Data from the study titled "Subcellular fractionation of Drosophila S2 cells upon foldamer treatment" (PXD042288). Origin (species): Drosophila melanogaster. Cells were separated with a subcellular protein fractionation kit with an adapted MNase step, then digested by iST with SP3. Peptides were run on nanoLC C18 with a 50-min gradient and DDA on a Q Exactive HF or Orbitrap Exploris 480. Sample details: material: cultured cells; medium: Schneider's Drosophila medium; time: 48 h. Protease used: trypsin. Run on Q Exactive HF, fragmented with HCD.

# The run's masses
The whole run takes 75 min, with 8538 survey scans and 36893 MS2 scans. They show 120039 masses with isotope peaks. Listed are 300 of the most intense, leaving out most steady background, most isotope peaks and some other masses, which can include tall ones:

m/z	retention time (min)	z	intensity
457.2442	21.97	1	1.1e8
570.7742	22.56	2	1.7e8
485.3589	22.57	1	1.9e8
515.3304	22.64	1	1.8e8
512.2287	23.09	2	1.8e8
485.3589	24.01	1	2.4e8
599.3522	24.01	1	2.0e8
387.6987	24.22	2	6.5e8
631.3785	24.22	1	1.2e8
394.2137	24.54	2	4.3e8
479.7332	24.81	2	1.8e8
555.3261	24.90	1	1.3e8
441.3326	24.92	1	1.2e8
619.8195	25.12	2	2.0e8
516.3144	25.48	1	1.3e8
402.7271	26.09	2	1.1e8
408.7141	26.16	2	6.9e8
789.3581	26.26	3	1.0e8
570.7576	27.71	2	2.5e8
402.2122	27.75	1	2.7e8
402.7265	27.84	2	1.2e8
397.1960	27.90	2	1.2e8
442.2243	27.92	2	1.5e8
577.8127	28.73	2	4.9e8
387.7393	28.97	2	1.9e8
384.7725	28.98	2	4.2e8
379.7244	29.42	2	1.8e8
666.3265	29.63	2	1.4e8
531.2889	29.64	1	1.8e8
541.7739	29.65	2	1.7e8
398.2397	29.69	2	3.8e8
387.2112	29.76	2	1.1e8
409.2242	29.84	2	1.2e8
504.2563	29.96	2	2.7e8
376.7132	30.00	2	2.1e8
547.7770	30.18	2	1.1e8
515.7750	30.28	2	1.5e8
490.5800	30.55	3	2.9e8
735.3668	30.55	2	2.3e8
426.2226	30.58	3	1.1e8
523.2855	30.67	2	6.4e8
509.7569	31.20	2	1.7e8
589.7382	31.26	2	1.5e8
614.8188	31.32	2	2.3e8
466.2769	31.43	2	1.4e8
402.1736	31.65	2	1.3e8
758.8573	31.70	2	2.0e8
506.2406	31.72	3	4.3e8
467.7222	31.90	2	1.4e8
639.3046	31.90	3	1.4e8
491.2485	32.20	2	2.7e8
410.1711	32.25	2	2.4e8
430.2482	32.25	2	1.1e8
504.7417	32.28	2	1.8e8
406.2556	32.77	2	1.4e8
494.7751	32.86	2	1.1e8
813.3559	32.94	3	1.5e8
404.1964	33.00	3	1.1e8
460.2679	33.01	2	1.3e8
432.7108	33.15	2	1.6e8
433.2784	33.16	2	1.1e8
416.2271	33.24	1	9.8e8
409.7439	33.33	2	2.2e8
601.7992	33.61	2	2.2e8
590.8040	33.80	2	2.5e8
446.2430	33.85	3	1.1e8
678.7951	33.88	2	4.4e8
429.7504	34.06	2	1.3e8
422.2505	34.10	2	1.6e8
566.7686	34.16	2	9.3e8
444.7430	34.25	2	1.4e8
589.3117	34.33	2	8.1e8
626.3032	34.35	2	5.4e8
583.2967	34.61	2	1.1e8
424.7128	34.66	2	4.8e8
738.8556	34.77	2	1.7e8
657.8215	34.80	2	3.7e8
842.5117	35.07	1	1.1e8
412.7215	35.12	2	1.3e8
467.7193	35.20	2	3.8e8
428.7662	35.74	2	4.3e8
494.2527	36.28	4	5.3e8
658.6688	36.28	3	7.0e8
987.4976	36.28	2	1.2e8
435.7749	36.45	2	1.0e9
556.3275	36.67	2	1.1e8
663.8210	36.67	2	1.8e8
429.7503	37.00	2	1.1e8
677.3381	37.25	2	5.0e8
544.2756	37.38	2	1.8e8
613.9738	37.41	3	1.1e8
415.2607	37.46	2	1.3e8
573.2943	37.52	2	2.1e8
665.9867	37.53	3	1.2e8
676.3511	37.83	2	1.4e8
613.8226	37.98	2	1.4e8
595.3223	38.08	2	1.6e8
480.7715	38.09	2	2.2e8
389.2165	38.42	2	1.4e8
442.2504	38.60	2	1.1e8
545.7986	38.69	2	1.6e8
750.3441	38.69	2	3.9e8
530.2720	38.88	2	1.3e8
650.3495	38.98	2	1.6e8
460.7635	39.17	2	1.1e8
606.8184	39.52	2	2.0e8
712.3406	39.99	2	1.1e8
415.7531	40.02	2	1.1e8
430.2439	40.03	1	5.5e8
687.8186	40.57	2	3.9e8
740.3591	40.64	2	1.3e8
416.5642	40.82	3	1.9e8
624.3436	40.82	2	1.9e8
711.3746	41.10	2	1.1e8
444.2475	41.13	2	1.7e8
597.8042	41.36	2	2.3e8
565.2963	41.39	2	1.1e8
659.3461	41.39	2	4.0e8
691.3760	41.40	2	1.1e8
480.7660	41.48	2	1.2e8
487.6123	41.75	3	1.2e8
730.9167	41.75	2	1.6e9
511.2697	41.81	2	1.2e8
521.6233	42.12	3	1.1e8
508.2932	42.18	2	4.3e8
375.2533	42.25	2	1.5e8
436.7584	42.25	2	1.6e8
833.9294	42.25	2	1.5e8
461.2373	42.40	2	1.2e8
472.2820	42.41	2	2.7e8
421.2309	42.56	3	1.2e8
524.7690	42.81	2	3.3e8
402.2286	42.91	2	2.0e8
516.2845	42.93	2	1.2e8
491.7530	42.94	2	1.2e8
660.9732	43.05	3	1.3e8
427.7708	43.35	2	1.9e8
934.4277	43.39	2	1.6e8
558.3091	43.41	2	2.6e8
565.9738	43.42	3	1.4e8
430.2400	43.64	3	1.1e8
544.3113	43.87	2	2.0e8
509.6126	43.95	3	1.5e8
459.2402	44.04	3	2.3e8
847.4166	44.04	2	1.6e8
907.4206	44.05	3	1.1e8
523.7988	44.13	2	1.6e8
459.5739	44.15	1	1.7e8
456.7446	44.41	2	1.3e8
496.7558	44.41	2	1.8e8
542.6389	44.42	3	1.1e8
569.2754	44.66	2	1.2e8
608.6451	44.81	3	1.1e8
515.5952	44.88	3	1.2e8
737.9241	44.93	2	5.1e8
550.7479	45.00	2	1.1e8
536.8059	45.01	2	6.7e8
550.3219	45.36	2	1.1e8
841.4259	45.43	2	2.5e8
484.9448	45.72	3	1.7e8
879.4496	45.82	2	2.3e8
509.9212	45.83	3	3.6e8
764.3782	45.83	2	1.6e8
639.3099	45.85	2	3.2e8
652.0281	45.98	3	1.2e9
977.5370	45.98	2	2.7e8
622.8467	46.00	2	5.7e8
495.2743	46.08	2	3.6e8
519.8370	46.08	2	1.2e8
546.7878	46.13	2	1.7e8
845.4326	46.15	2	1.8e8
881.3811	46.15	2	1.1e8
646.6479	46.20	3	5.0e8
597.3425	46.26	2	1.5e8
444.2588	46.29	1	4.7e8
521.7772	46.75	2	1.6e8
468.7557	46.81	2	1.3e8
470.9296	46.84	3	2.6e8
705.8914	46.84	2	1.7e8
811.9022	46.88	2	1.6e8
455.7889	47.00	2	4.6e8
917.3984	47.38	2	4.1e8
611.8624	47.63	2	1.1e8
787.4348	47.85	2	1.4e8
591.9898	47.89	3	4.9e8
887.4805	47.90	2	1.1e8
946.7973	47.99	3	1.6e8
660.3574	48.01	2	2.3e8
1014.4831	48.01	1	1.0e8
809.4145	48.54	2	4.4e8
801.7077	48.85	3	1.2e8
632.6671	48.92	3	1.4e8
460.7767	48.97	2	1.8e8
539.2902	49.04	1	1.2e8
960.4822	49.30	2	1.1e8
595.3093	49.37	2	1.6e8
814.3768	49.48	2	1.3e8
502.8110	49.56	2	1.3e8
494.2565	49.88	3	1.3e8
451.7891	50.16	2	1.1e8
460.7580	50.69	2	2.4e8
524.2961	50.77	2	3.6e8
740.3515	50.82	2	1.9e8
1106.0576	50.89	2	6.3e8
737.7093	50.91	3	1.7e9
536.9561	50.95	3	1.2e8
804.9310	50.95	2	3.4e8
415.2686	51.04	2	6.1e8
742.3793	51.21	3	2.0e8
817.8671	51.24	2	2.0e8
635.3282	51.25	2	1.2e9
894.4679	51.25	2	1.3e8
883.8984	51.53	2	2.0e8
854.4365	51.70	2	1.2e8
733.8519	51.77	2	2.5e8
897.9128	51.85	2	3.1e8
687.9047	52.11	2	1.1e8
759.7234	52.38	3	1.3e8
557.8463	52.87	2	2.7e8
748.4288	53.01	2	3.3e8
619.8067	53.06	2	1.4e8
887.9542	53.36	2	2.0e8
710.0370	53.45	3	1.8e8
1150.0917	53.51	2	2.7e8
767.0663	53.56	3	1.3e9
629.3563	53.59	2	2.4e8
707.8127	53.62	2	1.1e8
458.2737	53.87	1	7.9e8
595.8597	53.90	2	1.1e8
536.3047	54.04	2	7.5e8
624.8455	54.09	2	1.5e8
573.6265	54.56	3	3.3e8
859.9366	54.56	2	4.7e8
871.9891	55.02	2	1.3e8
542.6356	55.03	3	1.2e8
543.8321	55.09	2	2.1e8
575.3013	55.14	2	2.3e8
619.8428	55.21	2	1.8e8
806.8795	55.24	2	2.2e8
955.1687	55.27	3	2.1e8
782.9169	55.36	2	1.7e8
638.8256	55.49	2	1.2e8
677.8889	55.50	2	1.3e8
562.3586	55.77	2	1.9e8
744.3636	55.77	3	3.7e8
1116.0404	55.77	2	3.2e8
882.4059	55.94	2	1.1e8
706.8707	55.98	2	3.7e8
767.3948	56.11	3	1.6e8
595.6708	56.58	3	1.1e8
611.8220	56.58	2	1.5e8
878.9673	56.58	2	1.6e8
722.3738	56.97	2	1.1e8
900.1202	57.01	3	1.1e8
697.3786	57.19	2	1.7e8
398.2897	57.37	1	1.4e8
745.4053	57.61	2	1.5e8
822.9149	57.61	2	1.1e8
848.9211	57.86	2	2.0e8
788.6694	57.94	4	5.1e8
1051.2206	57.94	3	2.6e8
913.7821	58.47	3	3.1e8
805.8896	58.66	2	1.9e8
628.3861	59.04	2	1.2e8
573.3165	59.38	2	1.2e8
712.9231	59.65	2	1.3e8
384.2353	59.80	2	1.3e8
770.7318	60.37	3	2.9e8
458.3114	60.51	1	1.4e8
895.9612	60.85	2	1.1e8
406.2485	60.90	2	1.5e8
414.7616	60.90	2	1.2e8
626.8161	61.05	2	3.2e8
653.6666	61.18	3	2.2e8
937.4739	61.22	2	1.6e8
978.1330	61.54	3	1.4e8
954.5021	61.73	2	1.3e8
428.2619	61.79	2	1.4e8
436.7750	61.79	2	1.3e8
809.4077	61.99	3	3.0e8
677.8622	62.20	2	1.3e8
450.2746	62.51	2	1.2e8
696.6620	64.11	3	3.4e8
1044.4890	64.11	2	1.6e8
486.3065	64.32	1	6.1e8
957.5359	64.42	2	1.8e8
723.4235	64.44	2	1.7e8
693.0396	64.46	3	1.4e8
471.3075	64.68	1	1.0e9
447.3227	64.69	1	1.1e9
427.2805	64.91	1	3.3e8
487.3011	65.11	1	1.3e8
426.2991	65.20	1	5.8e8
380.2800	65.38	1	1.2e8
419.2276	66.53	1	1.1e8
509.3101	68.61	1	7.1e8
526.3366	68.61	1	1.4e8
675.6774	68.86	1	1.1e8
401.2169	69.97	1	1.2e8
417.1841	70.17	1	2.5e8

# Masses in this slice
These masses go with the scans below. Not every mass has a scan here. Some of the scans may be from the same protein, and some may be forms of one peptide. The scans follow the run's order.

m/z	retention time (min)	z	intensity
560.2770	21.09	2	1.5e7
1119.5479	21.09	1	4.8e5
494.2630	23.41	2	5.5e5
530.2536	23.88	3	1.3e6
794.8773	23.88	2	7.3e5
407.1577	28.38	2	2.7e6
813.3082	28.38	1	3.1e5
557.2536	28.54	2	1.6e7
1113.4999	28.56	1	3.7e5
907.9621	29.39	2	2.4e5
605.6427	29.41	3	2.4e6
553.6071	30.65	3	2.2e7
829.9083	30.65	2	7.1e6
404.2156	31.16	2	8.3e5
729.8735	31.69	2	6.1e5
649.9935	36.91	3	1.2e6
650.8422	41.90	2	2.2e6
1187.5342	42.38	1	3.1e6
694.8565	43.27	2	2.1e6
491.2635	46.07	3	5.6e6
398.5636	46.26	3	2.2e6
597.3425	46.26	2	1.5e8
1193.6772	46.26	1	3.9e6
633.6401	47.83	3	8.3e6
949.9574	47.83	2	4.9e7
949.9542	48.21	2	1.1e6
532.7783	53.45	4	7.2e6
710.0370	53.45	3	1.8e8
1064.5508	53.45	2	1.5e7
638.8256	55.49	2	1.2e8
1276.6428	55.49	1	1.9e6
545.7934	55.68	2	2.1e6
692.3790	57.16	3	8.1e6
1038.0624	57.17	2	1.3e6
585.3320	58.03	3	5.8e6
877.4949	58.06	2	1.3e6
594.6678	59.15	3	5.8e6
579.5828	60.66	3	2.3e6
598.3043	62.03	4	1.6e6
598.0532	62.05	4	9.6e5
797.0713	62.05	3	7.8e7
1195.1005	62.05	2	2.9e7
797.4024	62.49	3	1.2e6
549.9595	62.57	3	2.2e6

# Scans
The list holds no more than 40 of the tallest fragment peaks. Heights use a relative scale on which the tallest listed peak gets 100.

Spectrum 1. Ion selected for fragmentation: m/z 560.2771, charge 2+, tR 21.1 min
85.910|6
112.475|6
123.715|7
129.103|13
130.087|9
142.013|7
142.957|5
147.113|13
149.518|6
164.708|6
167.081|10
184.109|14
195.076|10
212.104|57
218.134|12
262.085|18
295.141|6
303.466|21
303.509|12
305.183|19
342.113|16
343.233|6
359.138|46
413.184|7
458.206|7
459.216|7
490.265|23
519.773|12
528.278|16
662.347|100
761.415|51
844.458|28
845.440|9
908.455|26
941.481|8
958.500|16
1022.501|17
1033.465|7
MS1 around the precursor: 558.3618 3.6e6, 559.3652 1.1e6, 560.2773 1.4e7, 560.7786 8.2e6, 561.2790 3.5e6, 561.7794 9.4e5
Marked peaks:
147.11 y1
305.18 y3
490.27 y5
662.35 y7
761.42 y8
908.46 y9
1022.50 y10
212.10 b2
359.14 b3
458.21 b4
129.10 y1-H2O
130.09 y1-NH3
844.46 y9-CH4SO
958.50 y10-CH4SO
195.08 b2-NH3
295.14 b3-CH4SO
342.11 b3-NH3
184.11 a2
528.28 parent-CH4SO++
262.09 int. NM(ox)
Call: PNM(ox)VTAGQSAK - firm, 99%

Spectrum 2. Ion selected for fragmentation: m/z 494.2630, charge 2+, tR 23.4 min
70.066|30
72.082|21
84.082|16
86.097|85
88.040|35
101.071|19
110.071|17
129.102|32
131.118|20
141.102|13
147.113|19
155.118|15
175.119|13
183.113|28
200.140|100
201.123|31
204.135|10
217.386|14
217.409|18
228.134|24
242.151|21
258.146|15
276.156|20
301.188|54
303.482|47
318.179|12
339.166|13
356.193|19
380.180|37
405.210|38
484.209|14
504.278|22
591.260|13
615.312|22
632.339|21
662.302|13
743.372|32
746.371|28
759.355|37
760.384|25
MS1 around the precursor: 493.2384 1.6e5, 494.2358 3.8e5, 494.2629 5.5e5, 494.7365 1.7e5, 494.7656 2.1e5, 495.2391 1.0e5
Marked peaks:
147.11 y1
204.14 y2
318.18 y3
405.21 y4
504.28 y5
632.34 y6
228.13 b2
356.19 b3
129.10 y1-H2O
615.31 y6-NH3
743.37 y7-NH3
339.17 b3-NH3
200.14 a2
242.15 int. LQ
72.08 imm. V
84.08 imm. K-NH3
86.10 imm. L/I
101.07 imm. Q
Call: NLQQVSNGK - firm, 99%

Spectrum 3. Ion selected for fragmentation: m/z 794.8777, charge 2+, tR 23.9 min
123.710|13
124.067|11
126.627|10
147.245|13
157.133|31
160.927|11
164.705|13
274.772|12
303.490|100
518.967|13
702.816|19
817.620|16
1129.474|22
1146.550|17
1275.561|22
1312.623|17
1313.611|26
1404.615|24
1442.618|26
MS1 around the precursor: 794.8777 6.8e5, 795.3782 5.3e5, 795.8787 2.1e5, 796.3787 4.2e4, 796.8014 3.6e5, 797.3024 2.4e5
Marked peaks:
1146.55 y9
1275.56 y10
1404.62 y11
702.82 y11++
1313.61 b11
1442.62 b12
157.13 a2
Call: AIEEAQQREEEEK - good, 90%

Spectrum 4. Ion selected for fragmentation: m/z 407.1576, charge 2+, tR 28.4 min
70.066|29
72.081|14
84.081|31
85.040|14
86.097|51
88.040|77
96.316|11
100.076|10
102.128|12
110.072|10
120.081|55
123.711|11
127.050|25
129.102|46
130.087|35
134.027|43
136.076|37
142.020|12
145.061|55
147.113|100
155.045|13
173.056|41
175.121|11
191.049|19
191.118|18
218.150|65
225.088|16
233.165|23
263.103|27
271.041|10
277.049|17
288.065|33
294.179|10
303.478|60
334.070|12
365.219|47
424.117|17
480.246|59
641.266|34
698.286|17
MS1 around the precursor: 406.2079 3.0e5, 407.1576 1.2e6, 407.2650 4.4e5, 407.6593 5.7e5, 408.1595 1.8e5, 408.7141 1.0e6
Marked peaks:
147.11 y1
218.15 y2
365.22 y3
480.25 y4
641.27 y5
698.29 y6
173.06 b2
334.07 b3
129.10 y1-H2O
130.09 y1-NH3
155.05 b2-H2O
88.04 a1
145.06 a2
263.10 int. DF
277.05 int. C[+58.0055]D
424.12 int. C[+58.0055]DF
84.08 imm. K-NH3
120.08 imm. F
Call: DGC[+58.0055]DFAK - good, 90%

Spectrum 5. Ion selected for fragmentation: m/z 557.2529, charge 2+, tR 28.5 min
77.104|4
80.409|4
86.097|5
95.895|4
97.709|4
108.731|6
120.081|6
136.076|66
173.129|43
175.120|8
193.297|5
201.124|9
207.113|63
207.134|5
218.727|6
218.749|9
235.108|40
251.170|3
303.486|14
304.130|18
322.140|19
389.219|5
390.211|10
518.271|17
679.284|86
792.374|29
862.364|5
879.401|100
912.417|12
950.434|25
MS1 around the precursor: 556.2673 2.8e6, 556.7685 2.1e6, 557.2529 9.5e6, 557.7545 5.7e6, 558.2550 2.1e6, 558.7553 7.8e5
Marked peaks:
175.12 y1
390.21 y3
518.27 y4
679.28 y5
792.37 y6
879.40 y7
950.43 y8
235.11 b2
322.14 b3
862.36 y7-NH3
304.13 b3-H2O
207.11 a2
173.13 int. SI-CO
201.12 int. SI
86.10 imm. L/I
136.08 imm. Y
Call: YASIC[+58.0055]QSQR - good, 90%

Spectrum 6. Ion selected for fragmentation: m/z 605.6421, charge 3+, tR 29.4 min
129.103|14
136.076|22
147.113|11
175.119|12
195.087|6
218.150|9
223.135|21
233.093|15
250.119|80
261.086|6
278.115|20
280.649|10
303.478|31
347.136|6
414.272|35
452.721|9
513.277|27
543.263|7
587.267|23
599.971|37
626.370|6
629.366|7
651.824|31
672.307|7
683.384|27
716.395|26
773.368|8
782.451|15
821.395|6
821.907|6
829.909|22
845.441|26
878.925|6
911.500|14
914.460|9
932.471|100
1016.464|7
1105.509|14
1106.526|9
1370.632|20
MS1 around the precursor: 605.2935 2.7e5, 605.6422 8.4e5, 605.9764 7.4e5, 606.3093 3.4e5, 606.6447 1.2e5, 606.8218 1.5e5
Marked peaks:
175.12 y1
223.14 y3++
280.65 y4++
651.82 y11++
773.37 y13++
829.91 y14++
513.28 b4
683.38 b6
782.45 b7
911.50 b8
543.26 y4-NH3
672.31 y5-NH3
821.40 y14-NH3++
599.97 parent-NH3+++
Call: RLQDIGVENTEDNRR - firm, 99%

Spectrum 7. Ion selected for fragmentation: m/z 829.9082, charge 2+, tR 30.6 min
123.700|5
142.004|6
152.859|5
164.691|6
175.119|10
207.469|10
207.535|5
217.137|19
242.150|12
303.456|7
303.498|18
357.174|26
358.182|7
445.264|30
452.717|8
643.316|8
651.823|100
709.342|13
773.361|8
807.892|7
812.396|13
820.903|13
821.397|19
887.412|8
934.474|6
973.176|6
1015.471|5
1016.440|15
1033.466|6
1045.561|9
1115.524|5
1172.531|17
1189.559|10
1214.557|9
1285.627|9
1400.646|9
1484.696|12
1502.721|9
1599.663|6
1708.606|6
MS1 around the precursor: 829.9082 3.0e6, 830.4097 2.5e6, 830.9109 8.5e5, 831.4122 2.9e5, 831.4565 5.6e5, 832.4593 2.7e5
Relative to scan 6, this peptide measures about 156.10 Da lighter. Shared peaks include that scan's y1, y11++ and y13++. Moved by the same mass: that scan's b4 to 357.17 (b3 here).
Marked peaks:
175.12 y1
445.26 y3
452.72 y7++
1033.47 y8
1189.56 y10
651.82 y11++
709.34 y12++
773.36 y13++
242.15 b2
357.17 b3
1214.56 b11
1484.70 b13
1016.44 y8-NH3
1115.52 y9-NH3
1172.53 y10-NH3
1285.63 y11-NH3
643.32 y11-NH3++
1400.65 y12-NH3
820.90 parent-H2O++
821.40 parent-NH3++
Call: LQDIGVENTEDNRR - firm, 99%

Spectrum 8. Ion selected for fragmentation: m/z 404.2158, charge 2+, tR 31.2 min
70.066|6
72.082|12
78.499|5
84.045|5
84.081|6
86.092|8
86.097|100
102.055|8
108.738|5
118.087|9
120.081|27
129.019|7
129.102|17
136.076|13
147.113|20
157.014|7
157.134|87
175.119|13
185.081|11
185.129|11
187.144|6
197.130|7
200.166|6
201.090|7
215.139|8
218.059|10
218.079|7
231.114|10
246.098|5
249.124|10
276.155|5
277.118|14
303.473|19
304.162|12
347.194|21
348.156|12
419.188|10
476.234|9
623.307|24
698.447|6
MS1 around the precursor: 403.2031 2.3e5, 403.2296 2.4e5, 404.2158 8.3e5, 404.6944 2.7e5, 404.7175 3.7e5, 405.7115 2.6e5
Marked peaks:
147.11 y1
276.16 y2
347.19 y3
476.23 y4
623.31 y5
185.13 b2
129.10 y1-H2O
157.13 a2
249.12 int. FE-CO
277.12 int. FE
348.16 int. FEA
84.05 imm. E-H2O
84.08 imm. K-NH3
86.10 imm. L/I
102.06 imm. E
120.08 imm. F
Call: AIFEAEK - firm, 99%

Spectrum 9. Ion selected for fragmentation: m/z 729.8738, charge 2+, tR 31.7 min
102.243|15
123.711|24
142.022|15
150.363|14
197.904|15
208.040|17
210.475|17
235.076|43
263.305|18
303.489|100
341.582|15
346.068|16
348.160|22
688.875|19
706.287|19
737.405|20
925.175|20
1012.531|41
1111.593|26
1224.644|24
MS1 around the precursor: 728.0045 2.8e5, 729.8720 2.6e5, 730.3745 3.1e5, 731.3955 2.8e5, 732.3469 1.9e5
Marked peaks:
737.41 y7
1012.53 y10
1111.59 y11
235.08 b2
348.16 b3
Call: SM(ox)IVTSSSTSTITK - good, 85%

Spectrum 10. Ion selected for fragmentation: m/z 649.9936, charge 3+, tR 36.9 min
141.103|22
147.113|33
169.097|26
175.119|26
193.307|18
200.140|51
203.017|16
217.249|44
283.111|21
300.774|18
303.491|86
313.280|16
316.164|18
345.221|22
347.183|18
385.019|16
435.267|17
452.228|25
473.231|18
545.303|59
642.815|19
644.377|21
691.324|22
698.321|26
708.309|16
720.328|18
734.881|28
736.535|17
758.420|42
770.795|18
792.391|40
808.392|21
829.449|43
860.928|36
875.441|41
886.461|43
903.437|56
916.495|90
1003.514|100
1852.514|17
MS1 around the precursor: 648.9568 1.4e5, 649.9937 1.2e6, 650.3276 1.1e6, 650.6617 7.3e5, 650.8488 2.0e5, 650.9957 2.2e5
Marked peaks:
175.12 y1
345.22 y3
545.30 y5
644.38 y6
758.42 y7
829.45 y8
916.50 y9
1003.51 y10
642.82 y13++
734.88 y15++
792.39 y16++
860.93 y17++
808.39 b8
473.23 b9++
347.18 b3-H2O
200.14 a2
Call: NLHDALSGHSSANVAEAVR - firm, 99%

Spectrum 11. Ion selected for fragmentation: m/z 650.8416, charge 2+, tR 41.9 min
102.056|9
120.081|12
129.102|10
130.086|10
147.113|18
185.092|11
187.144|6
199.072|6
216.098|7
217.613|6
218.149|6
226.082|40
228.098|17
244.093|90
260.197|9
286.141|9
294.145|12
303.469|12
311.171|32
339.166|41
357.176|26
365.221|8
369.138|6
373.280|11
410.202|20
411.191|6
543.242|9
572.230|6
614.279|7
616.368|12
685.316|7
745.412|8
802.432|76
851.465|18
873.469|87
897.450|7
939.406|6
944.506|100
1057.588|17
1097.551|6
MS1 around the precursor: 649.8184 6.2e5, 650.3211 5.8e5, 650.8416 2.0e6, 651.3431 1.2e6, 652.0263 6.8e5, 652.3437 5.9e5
Marked peaks:
147.11 y1
260.20 y2
373.28 y3
616.37 y5
745.41 y6
802.43 y7
873.47 y8
944.51 y9
1057.59 y10
244.09 b2
357.18 b3
685.32 b7
129.10 y1-H2O
130.09 y1-NH3
226.08 b2-H2O
339.17 b3-H2O
410.20 b4-H2O
411.19 b4-NH3
102.06 a1
216.10 a2
Call: ENIAAGQ(deam)NELLK - good, 95%

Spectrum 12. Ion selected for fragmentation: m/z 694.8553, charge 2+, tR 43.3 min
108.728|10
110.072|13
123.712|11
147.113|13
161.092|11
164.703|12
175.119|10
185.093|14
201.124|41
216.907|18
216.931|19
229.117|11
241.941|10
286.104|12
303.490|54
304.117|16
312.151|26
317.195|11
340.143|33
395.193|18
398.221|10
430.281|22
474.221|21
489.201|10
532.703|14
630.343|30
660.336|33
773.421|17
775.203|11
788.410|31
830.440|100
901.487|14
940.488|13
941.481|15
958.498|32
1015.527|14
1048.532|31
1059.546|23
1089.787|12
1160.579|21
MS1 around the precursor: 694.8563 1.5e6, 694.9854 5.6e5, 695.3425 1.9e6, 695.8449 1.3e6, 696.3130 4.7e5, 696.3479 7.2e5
Marked peaks:
175.12 y1
317.20 y3
430.28 y4
660.34 y6
773.42 y7
830.44 y8
958.50 y9
1059.55 y10
1160.58 y11
630.34 y12++
229.12 b2
940.49 y9-H2O
941.48 y9-NH3
312.15 b3-H2O
201.12 a2
Call: EVTTQGLDDLAAR - firm, 99%

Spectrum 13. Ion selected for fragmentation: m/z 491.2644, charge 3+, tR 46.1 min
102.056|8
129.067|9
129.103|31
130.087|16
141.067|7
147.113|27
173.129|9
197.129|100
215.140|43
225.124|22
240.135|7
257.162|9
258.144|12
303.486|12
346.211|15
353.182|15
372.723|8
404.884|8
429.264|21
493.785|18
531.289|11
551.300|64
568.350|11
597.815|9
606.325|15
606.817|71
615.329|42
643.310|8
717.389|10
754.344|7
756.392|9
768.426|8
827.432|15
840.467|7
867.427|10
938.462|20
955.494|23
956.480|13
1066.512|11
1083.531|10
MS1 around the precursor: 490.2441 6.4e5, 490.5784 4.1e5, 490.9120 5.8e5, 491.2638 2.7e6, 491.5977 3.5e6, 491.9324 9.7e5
Marked peaks:
147.11 y1
346.21 y3
372.72 y6++
429.26 y7++
493.79 y8++
551.30 y9++
615.33 y10++
129.10 y1-H2O
130.09 y1-NH3
257.16 y2-H2O
258.14 y2-NH3
606.33 y10-H2O++
606.82 y10-NH3++
225.12 b2-H2O
353.18 b3-H2O
867.43 b7-NH3
102.06 a1
215.14 a2
Call: ELQDELREIAQK - firm, 99%

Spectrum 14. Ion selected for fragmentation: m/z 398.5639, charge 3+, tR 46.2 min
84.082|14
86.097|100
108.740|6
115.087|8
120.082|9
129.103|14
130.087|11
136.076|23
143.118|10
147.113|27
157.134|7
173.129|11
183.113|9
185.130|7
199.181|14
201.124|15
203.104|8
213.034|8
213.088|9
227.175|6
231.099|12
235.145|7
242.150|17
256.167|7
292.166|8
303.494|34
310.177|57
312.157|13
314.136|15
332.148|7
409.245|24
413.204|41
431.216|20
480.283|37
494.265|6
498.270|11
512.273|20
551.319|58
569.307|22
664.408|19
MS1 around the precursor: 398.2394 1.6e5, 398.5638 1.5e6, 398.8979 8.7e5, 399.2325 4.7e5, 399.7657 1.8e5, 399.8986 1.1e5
Marked peaks:
147.11 y1
310.18 y2
409.25 y3
480.28 y4
551.32 y5
664.41 y6
201.12 b2
431.22 b4
129.10 y1-H2O
130.09 y1-NH3
292.17 y2-H2O
183.11 b2-H2O
312.16 b3-H2O
413.20 b4-H2O
512.27 b5-H2O
173.13 a2
157.13 int. LA-CO
185.13 int. LA
203.10 int. TE-CO
213.09 int. TE-H2O
231.10 int. TE
242.15 int. AAV
256.17 int. LAA
314.14 int. TET-H2O
332.15 int. TET
84.08 imm. K-NH3
86.10 imm. L/I
136.08 imm. Y
Call: VTETVLAAVYK - firm, 99%

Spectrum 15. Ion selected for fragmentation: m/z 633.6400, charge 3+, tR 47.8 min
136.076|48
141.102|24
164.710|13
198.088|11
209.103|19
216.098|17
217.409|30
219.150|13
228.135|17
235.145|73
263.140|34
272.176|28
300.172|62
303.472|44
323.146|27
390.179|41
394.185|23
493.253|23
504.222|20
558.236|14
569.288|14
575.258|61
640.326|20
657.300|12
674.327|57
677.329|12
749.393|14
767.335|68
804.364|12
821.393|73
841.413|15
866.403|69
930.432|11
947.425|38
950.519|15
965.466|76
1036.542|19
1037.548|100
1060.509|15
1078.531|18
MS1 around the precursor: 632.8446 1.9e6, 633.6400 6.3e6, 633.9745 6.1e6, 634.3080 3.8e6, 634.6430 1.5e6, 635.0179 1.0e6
Marked peaks:
390.18 y3
504.22 y4
575.26 y5
674.33 y6
263.14 b2
677.33 b8
821.39 b10
1078.53 b13
558.24 y5-NH3
657.30 y6-NH3
804.36 y7-NH3
947.43 b12-H2O
1060.51 b13-H2O
235.15 a2
198.09 int. AGS-H2O
209.10 int. HA
216.10 int. AGS
228.14 int. VAG
323.15 int. ANH
394.19 int. ANHA
136.08 imm. Y
Call: YVAGSAGAGSGSLFVANHAY - good, 90%

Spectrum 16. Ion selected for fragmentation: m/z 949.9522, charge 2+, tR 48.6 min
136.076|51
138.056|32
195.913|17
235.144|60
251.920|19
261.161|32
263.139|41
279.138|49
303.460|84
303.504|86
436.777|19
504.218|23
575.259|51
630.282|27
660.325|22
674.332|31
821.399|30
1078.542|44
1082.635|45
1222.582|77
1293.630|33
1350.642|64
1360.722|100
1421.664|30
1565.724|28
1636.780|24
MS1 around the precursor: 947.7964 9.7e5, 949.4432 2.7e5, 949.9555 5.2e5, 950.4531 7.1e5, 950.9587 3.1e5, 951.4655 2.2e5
The same neutral mass as scan 15, at another charge. Recurring here: that scan's b2, y4, y5 and y6.
Marked peaks:
504.22 y4
575.26 y5
674.33 y6
821.40 y7
1078.54 y10
1222.58 y12
1293.63 y13
1350.64 y14
1421.66 y15
1565.72 y17
1636.78 y18
263.14 b2
235.14 a2
261.16 int. LF
136.08 imm. Y
Call: YVAGSAGAGSGSLFVANHAY - firm, 99%

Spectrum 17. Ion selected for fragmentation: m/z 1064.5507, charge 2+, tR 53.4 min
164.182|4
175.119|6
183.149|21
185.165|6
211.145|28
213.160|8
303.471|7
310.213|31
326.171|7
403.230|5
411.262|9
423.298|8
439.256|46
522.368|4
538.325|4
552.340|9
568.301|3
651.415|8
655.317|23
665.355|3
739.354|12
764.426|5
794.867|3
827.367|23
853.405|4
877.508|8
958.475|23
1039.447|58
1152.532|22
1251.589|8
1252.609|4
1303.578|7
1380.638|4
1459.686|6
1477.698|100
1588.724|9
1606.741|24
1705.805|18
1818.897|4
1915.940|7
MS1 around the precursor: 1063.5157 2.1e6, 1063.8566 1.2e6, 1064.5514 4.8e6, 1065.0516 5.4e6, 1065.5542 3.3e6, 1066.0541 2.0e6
Marked peaks:
175.12 y1
403.23 y3
655.32 y5
827.37 y7
1039.45 y9
1152.53 y10
1251.59 y11
1380.64 y12
1477.70 y13
739.35 y13++
1606.74 y14
1705.81 y15
853.41 y15++
1818.90 y16
1915.94 y17
958.48 y17++
213.16 b2
310.21 b3
423.30 b4
522.37 b5
651.42 b6
877.51 b8
1459.69 y13-H2O
1588.72 y14-H2O
794.87 y14-H2O++
185.17 a2
183.15 int. PI-CO
211.15 int. PI
326.17 int. VEP
439.26 int. PIVE
665.36 int. PIVEPE
Call: IVPIVEPEVLPDGDHDLDR - firm, 99%

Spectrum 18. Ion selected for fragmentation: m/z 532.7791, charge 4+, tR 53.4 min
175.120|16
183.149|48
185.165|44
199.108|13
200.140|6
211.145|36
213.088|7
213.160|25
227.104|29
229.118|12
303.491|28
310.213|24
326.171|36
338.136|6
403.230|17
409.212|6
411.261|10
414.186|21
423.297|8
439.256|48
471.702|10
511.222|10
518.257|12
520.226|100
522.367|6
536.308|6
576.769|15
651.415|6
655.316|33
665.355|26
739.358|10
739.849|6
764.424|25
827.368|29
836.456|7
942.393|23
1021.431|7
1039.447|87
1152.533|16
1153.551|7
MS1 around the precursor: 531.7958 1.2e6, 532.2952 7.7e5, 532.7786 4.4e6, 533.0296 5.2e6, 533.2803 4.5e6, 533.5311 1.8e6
Same neutral mass as scan 17, at another charge and at about the same time. The peaks in common include that scan's b6, y1, y3, y5, y7, y9, y10 and y13++.
Marked peaks:
175.12 y1
403.23 y3
518.26 y4
655.32 y5
827.37 y7
414.19 y7++
942.39 y8
471.70 y8++
1039.45 y9
520.23 y9++
1152.53 y10
576.77 y10++
739.36 y13++
213.16 b2
310.21 b3
423.30 b4
522.37 b5
651.42 b6
1021.43 y9-H2O
511.22 y9-H2O++
185.17 a2
183.15 int. PI-CO
199.11 int. EP-CO
211.15 int. PI
213.09 int. PD
227.10 int. EP
229.12 int. VE
326.17 int. VEP
439.26 int. PIVE
536.31 int. PIVEP
665.36 int. PIVEPE
Call: IVPIVEPEVLPDGDHDLDR - firm, 99%

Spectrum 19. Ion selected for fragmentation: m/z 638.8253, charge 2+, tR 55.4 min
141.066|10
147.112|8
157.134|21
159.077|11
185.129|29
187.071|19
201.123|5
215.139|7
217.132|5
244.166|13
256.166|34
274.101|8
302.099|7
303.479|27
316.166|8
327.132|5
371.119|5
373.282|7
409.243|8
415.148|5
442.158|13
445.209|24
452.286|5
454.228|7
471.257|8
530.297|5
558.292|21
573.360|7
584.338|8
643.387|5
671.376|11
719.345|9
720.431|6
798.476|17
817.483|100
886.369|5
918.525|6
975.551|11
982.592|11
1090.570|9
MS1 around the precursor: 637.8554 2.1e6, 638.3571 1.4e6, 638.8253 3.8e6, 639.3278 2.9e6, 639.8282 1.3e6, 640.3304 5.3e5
Marked peaks:
147.11 y1
373.28 y3
573.36 y5
720.43 y6
817.48 y7
409.24 y7++
918.53 y8
975.55 y9
1090.57 y10
187.07 b2
302.10 b3
442.16 b5-H2O
886.37 b9-H2O
159.08 a2
274.10 a3
316.17 int. PFA
445.21 int. PFAE
558.29 int. PFAEI
671.38 int. PFAEIL
Call: ADDGTPFAEILK - firm, 99%

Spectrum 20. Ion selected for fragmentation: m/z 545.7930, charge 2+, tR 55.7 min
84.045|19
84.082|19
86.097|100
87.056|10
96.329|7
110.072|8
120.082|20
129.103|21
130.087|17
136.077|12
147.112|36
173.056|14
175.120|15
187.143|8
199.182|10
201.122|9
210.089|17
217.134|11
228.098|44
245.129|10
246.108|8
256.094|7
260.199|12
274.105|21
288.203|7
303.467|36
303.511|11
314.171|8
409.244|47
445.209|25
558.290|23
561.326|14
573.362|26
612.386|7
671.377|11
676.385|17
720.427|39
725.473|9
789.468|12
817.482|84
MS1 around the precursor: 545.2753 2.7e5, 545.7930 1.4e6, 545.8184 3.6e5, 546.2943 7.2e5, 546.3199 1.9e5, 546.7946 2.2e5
Relative to scan 19, this peptide measures about 186.06 Da lighter. Shared peaks include scan 19's y1, y5, y6, y7 and y7++.
Marked peaks:
147.11 y1
260.20 y2
573.36 y5
720.43 y6
817.48 y7
409.24 y7++
173.06 b2
274.11 b3
129.10 y1-H2O
130.09 y1-NH3
256.09 b3-H2O
246.11 a3
217.13 int. PF-CO
245.13 int. PF
314.17 int. AEI
445.21 int. PFAE
558.29 int. PFAEI
671.38 int. PFAEIL
84.05 imm. E-H2O
84.08 imm. K-NH3
86.10 imm. L/I
120.08 imm. F
Call: DGTPFAEILK - firm, 99%

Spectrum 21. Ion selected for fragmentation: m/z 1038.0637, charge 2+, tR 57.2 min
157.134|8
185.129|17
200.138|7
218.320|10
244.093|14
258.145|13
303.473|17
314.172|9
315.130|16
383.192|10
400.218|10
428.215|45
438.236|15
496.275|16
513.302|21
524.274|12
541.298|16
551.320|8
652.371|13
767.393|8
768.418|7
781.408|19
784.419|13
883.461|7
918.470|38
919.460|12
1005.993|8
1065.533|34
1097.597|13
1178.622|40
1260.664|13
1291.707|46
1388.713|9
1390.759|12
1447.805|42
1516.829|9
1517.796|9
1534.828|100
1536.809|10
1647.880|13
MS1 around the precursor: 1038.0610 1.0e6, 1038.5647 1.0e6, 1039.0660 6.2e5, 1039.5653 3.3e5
Marked peaks:
438.24 y3
551.32 y4
652.37 y5
781.41 y6
918.47 y7
1065.53 y8
1178.62 y9
1291.71 y10
1447.81 y12
1534.83 y13
185.13 b2
314.17 b3
428.22 b4
541.30 b5
784.42 b8
258.15 y2-NH3
1516.83 y13-H2O
1517.80 y13-NH3
524.27 b5-NH3
767.39 b8-NH3
157.13 a2
400.22 a4
513.30 a5
244.09 int. EN
315.13 int. AEN
Call: LAENISGVILFHETLYQK - firm, 99%

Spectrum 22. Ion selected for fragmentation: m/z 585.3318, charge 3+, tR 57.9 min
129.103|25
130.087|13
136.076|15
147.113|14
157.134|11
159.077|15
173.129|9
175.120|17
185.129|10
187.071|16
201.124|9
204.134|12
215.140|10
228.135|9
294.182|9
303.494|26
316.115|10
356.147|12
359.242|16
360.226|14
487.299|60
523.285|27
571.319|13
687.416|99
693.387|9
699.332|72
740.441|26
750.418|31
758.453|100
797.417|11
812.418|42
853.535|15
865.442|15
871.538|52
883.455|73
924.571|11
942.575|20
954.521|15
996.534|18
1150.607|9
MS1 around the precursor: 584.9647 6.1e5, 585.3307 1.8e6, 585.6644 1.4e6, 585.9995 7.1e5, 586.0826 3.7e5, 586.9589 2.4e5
Marked peaks:
175.12 y1
359.24 y3
487.30 y4
687.42 y6
758.45 y7
871.54 y8
942.58 y9
699.33 b6
812.42 b7
883.46 b8
996.53 b9
740.44 y7-H2O
853.54 y8-H2O
924.57 y9-H2O
865.44 b8-H2O
1150.61 b11-H2O
157.13 int. IA-CO
173.13 int. TV-CO
185.13 int. IA
201.12 int. TV
228.14 int. VQ
356.15 int. PEE
Call: KNTPEEIALATVQALR - firm, 99%

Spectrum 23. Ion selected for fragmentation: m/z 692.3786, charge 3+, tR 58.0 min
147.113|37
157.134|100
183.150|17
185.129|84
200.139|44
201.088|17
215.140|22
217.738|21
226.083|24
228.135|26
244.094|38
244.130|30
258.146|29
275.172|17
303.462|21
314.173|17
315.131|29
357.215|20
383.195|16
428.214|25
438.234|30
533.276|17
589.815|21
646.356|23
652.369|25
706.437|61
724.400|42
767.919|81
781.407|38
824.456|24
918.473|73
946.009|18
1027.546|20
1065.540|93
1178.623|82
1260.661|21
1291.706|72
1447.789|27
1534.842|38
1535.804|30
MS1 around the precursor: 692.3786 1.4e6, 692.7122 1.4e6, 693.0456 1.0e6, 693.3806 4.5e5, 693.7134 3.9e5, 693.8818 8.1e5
Same neutral mass as scan 21, at another charge. Shared peaks include that scan's y5, y6, y7, y8, y9, y10, y12 and y13.
Marked peaks:
147.11 y1
275.17 y2
438.23 y3
652.37 y5
781.41 y6
918.47 y7
1065.54 y8
533.28 y8++
1178.62 y9
589.82 y9++
1291.71 y10
646.36 y10++
1447.79 y12
724.40 y12++
1534.84 y13
767.92 y13++
824.46 y14++
946.01 y16++
185.13 b2
314.17 b3
428.21 b4
258.15 y2-NH3
157.13 a2
200.14 int. NI-CO
201.09 int. AE
215.14 int. TL
226.08 int. EN-H2O
228.14 int. NI
244.09 int. EN
244.13 int. SGV
315.13 int. AEN
357.22 int. ISGV
Call: LAENISGVILFHETLYQK - firm, 99%

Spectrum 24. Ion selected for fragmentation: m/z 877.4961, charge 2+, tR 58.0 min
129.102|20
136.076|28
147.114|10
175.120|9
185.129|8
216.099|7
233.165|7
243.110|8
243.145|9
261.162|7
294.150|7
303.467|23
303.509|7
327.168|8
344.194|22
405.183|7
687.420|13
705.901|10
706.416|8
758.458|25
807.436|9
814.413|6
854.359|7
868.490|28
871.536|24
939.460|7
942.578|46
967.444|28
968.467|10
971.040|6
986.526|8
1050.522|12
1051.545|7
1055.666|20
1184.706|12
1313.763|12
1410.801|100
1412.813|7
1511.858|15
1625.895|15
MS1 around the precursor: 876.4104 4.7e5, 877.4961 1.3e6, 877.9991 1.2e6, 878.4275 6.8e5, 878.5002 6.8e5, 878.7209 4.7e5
The same neutral mass as scan 22, in a different charge state and at about the same time. The peaks in common include that scan's y1, y6, y7, y8 and y9.
Marked peaks:
175.12 y1
687.42 y6
758.46 y7
871.54 y8
942.58 y9
1055.67 y10
1184.71 y11
1313.76 y12
1410.80 y13
705.90 y13++
1511.86 y14
1625.90 y15
243.15 b2
344.19 b3
327.17 b3-NH3
868.49 parent-H2O++
185.13 int. IA
216.10 int. NT
Call: KNTPEEIALATVQALR - firm, 99%

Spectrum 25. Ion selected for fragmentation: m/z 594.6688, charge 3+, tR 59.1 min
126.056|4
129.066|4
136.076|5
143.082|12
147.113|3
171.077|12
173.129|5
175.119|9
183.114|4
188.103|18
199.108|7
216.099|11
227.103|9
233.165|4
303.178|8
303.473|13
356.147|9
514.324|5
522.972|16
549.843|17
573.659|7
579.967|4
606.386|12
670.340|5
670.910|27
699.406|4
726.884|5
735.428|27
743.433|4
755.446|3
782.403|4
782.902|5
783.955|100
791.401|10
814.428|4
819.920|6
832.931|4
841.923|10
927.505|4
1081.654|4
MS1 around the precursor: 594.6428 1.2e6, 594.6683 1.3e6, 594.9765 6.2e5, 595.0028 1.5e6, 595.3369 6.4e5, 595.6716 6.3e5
Marked peaks:
175.12 y1
514.32 y9++
549.84 y10++
606.39 y11++
670.91 y12++
735.43 y13++
783.96 y14++
522.97 y14+++
216.10 b2
1081.65 y10-NH3
188.10 a2
199.11 int. TP
227.10 int. PE
356.15 int. PEE
Call: NTPEEIALATVQALRR - good, 90%

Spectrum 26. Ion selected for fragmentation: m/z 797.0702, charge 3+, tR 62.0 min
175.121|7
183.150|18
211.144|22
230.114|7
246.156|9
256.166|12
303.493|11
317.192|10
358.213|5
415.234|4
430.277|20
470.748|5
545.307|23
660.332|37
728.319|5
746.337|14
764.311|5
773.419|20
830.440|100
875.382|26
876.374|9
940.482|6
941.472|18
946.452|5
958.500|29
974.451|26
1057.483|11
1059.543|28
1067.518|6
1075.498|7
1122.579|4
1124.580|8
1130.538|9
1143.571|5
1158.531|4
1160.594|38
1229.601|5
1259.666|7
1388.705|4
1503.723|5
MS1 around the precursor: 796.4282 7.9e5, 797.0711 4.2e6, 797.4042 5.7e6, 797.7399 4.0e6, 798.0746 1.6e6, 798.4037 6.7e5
Compared with scan 12, this peptide measures about 1000.49 Da heavier. Shared peaks include scan 12's y3, y4, y6, y7, y8, y9, y10 and y11. Moved by the same mass: that scan's b2 to 1229.60 (b12 here).
Marked peaks:
175.12 y1
246.16 y2
317.19 y3
430.28 y4
545.31 y5
660.33 y6
773.42 y7
830.44 y8
958.50 y9
1059.54 y10
1160.59 y11
1259.67 y12
1388.71 y13
1503.72 y14
1067.52 y20++
256.17 b3
1130.54 b11
1229.60 b12
940.48 y9-H2O
941.47 y9-NH3
470.75 y9-H2O++
1143.57 y11-NH3
183.15 int. PL-CO
211.14 int. PL
230.11 int. TQ
358.21 int. PLF
415.23 int. PLFG
Call: GVVPLFGSEDEVTTQGLDDLAAR - firm, 99%

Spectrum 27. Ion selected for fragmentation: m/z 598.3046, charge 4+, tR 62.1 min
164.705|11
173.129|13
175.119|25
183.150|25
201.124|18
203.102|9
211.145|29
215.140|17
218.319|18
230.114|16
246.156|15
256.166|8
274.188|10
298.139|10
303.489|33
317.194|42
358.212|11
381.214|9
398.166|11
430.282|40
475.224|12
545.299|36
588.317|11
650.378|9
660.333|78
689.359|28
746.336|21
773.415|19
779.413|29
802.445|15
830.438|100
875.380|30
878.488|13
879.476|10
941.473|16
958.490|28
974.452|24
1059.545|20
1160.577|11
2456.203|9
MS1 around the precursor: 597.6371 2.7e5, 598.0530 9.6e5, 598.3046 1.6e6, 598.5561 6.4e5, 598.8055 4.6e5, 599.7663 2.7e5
Marked peaks:
175.12 y1
246.16 y2
317.19 y3
430.28 y4
545.30 y5
660.33 y6
773.42 y7
830.44 y8
958.49 y9
1059.55 y10
256.17 b3
941.47 y9-NH3
173.13 int. VT-CO
183.15 int. PL-CO
201.12 int. VT
203.10 int. TT
211.15 int. PL
230.11 int. TQ
358.21 int. PLF
Call: GVVPLFGSEDEVTTQGLDDLAAR with an M+1 precursor - firm, 99%

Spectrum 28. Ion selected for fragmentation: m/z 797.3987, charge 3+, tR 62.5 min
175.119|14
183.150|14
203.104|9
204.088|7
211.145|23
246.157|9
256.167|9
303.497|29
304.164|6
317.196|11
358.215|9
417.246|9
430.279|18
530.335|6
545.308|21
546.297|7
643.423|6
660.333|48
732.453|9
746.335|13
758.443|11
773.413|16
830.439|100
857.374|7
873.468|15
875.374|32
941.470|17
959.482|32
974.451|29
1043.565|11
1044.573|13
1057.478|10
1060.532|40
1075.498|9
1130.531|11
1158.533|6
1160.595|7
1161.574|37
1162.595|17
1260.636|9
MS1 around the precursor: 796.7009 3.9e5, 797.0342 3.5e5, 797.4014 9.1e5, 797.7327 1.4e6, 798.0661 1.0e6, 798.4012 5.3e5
Relative to scan 26, this peptide measures about 0.99 Da heavier. The peaks in common include scan 26's y1, y2, y3, y4, y5, y6, y7 and y8. Moved by the same mass: scan 26's y9 to 959.48, y10 to 1060.53, y11 to 1161.57, y12 to 1260.64.
Marked peaks:
175.12 y1
246.16 y2
317.20 y3
430.28 y4
545.31 y5
660.33 y6
773.41 y7
830.44 y8
959.48 y9
1060.53 y10
1161.57 y11
1260.64 y12
256.17 b3
1130.53 b11
941.47 y9-H2O
183.15 int. PL-CO
203.10 int. TT
211.15 int. PL
358.22 int. PLF
Call: GVVPLFGSEDEVTTQ(deam)GLDDLAAR - firm, 99%

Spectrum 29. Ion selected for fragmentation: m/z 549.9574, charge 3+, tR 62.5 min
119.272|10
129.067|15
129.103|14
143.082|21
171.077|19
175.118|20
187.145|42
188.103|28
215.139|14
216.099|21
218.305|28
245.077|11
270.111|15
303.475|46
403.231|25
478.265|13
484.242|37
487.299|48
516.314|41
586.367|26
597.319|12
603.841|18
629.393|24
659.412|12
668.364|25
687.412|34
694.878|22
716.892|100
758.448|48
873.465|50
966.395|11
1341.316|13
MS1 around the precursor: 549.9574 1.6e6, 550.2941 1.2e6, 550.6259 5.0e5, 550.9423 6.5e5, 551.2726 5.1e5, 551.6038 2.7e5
Compared with scan 22, the neutral mass is about 106.12 Da lighter. The peaks in common include scan 22's y1, y4, y6 and y7.
Marked peaks:
175.12 y1
487.30 y4
586.37 y5
687.41 y6
758.45 y7
603.84 y11++
668.36 y12++
716.89 y13++
478.27 y13+++
216.10 b2
188.10 a2
Call: NTPEEIALATVQALR and a sodium ion in place of a proton (+21.982 Da), position not fixed by the fragments - good, 90%

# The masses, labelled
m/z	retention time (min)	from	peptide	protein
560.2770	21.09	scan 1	PNM(ox)VTAGQSAK	Ald1
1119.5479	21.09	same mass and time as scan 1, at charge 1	PNM(ox)VTAGQSAK	Ald1
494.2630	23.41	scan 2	NLQQVSNGK	ens
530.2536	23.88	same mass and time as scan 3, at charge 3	AIEEAQQREEEEK	ens
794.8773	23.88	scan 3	AIEEAQQREEEEK	ens
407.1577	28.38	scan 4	DGC[+58.0055]DFAK	Ald1
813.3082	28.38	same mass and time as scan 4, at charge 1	DGC[+58.0055]DFAK	Ald1
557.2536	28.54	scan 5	YASIC[+58.0055]QSQR	Ald1
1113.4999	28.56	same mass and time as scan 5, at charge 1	YASIC[+58.0055]QSQR	Ald1
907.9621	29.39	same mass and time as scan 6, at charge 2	RLQDIGVENTEDNRR	Ald1
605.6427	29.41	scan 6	RLQDIGVENTEDNRR	Ald1
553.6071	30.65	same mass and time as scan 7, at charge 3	LQDIGVENTEDNRR	Ald1
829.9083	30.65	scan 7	LQDIGVENTEDNRR	Ald1
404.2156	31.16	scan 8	AIFEAEK	ens
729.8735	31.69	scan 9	SM(ox)IVTSSSTSTITK	ens
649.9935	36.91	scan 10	NLHDALSGHSSANVAEAVR	Elp3
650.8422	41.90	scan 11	ENIAAGQ(deam)NELLK	Ald1
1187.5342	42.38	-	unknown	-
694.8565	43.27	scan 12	EVTTQGLDDLAAR	Ald1
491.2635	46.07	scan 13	ELQDELREIAQK	Ald1
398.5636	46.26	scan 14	VTETVLAAVYK	Ald1
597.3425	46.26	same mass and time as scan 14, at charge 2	VTETVLAAVYK	Ald1
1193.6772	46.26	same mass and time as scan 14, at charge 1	VTETVLAAVYK	Ald1
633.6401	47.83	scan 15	YVAGSAGAGSGSLFVANHAY	Ald1
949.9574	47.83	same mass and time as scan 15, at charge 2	YVAGSAGAGSGSLFVANHAY	Ald1
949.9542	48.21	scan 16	YVAGSAGAGSGSLFVANHAY	Ald1
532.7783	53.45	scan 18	IVPIVEPEVLPDGDHDLDR	Ald1
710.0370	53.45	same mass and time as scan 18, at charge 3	IVPIVEPEVLPDGDHDLDR	Ald1
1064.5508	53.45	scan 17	IVPIVEPEVLPDGDHDLDR	Ald1
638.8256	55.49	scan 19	ADDGTPFAEILK	Ald1
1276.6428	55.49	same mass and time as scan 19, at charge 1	ADDGTPFAEILK	Ald1
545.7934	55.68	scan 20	DGTPFAEILK	Ald1
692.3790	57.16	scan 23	LAENISGVILFHETLYQK	Ald1
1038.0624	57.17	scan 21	LAENISGVILFHETLYQK	Ald1
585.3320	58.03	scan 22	KNTPEEIALATVQALR	Ald1
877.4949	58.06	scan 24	KNTPEEIALATVQALR	Ald1
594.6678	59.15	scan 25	NTPEEIALATVQALRR	Ald1
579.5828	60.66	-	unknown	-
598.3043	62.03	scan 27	GVVPLFGSEDEVTTQGLDDLAAR with an M+1 precursor	Ald1
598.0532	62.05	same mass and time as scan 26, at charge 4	GVVPLFGSEDEVTTQGLDDLAAR	Ald1
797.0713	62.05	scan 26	GVVPLFGSEDEVTTQGLDDLAAR	Ald1
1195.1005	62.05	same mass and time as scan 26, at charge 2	GVVPLFGSEDEVTTQGLDDLAAR	Ald1
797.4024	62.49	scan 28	GVVPLFGSEDEVTTQ(deam)GLDDLAAR	Ald1
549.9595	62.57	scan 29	NTPEEIALATVQALR and a sodium ion in place of a proton (+21.982 Da), position not fixed by the fragments	Ald1

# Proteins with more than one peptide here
- Scans 1, 4, 5, 6, 7, 11, 12, 13, 14, 15, 16, 17, 18, 19, 20, 21, 22, 23, 24, 25, 26, 27, 28 and 29: 18 peptides of Fructose-bisphosphate aldolase (Ald1, P07764). These scans cover residues 11-22, 43-57, 70-99, 112-134, 141-147, 174-201, 205-215, 231-258, 318-329 and 342-361 of its 361 residues.
- Scans 2, 3, 8 and 9: 4 peptides of Ensconsin, isoform F (ens, A8JNK1). These scans cover residues 139-145, 752-765, 982-994 and 1147-1155 of its 1241 residues.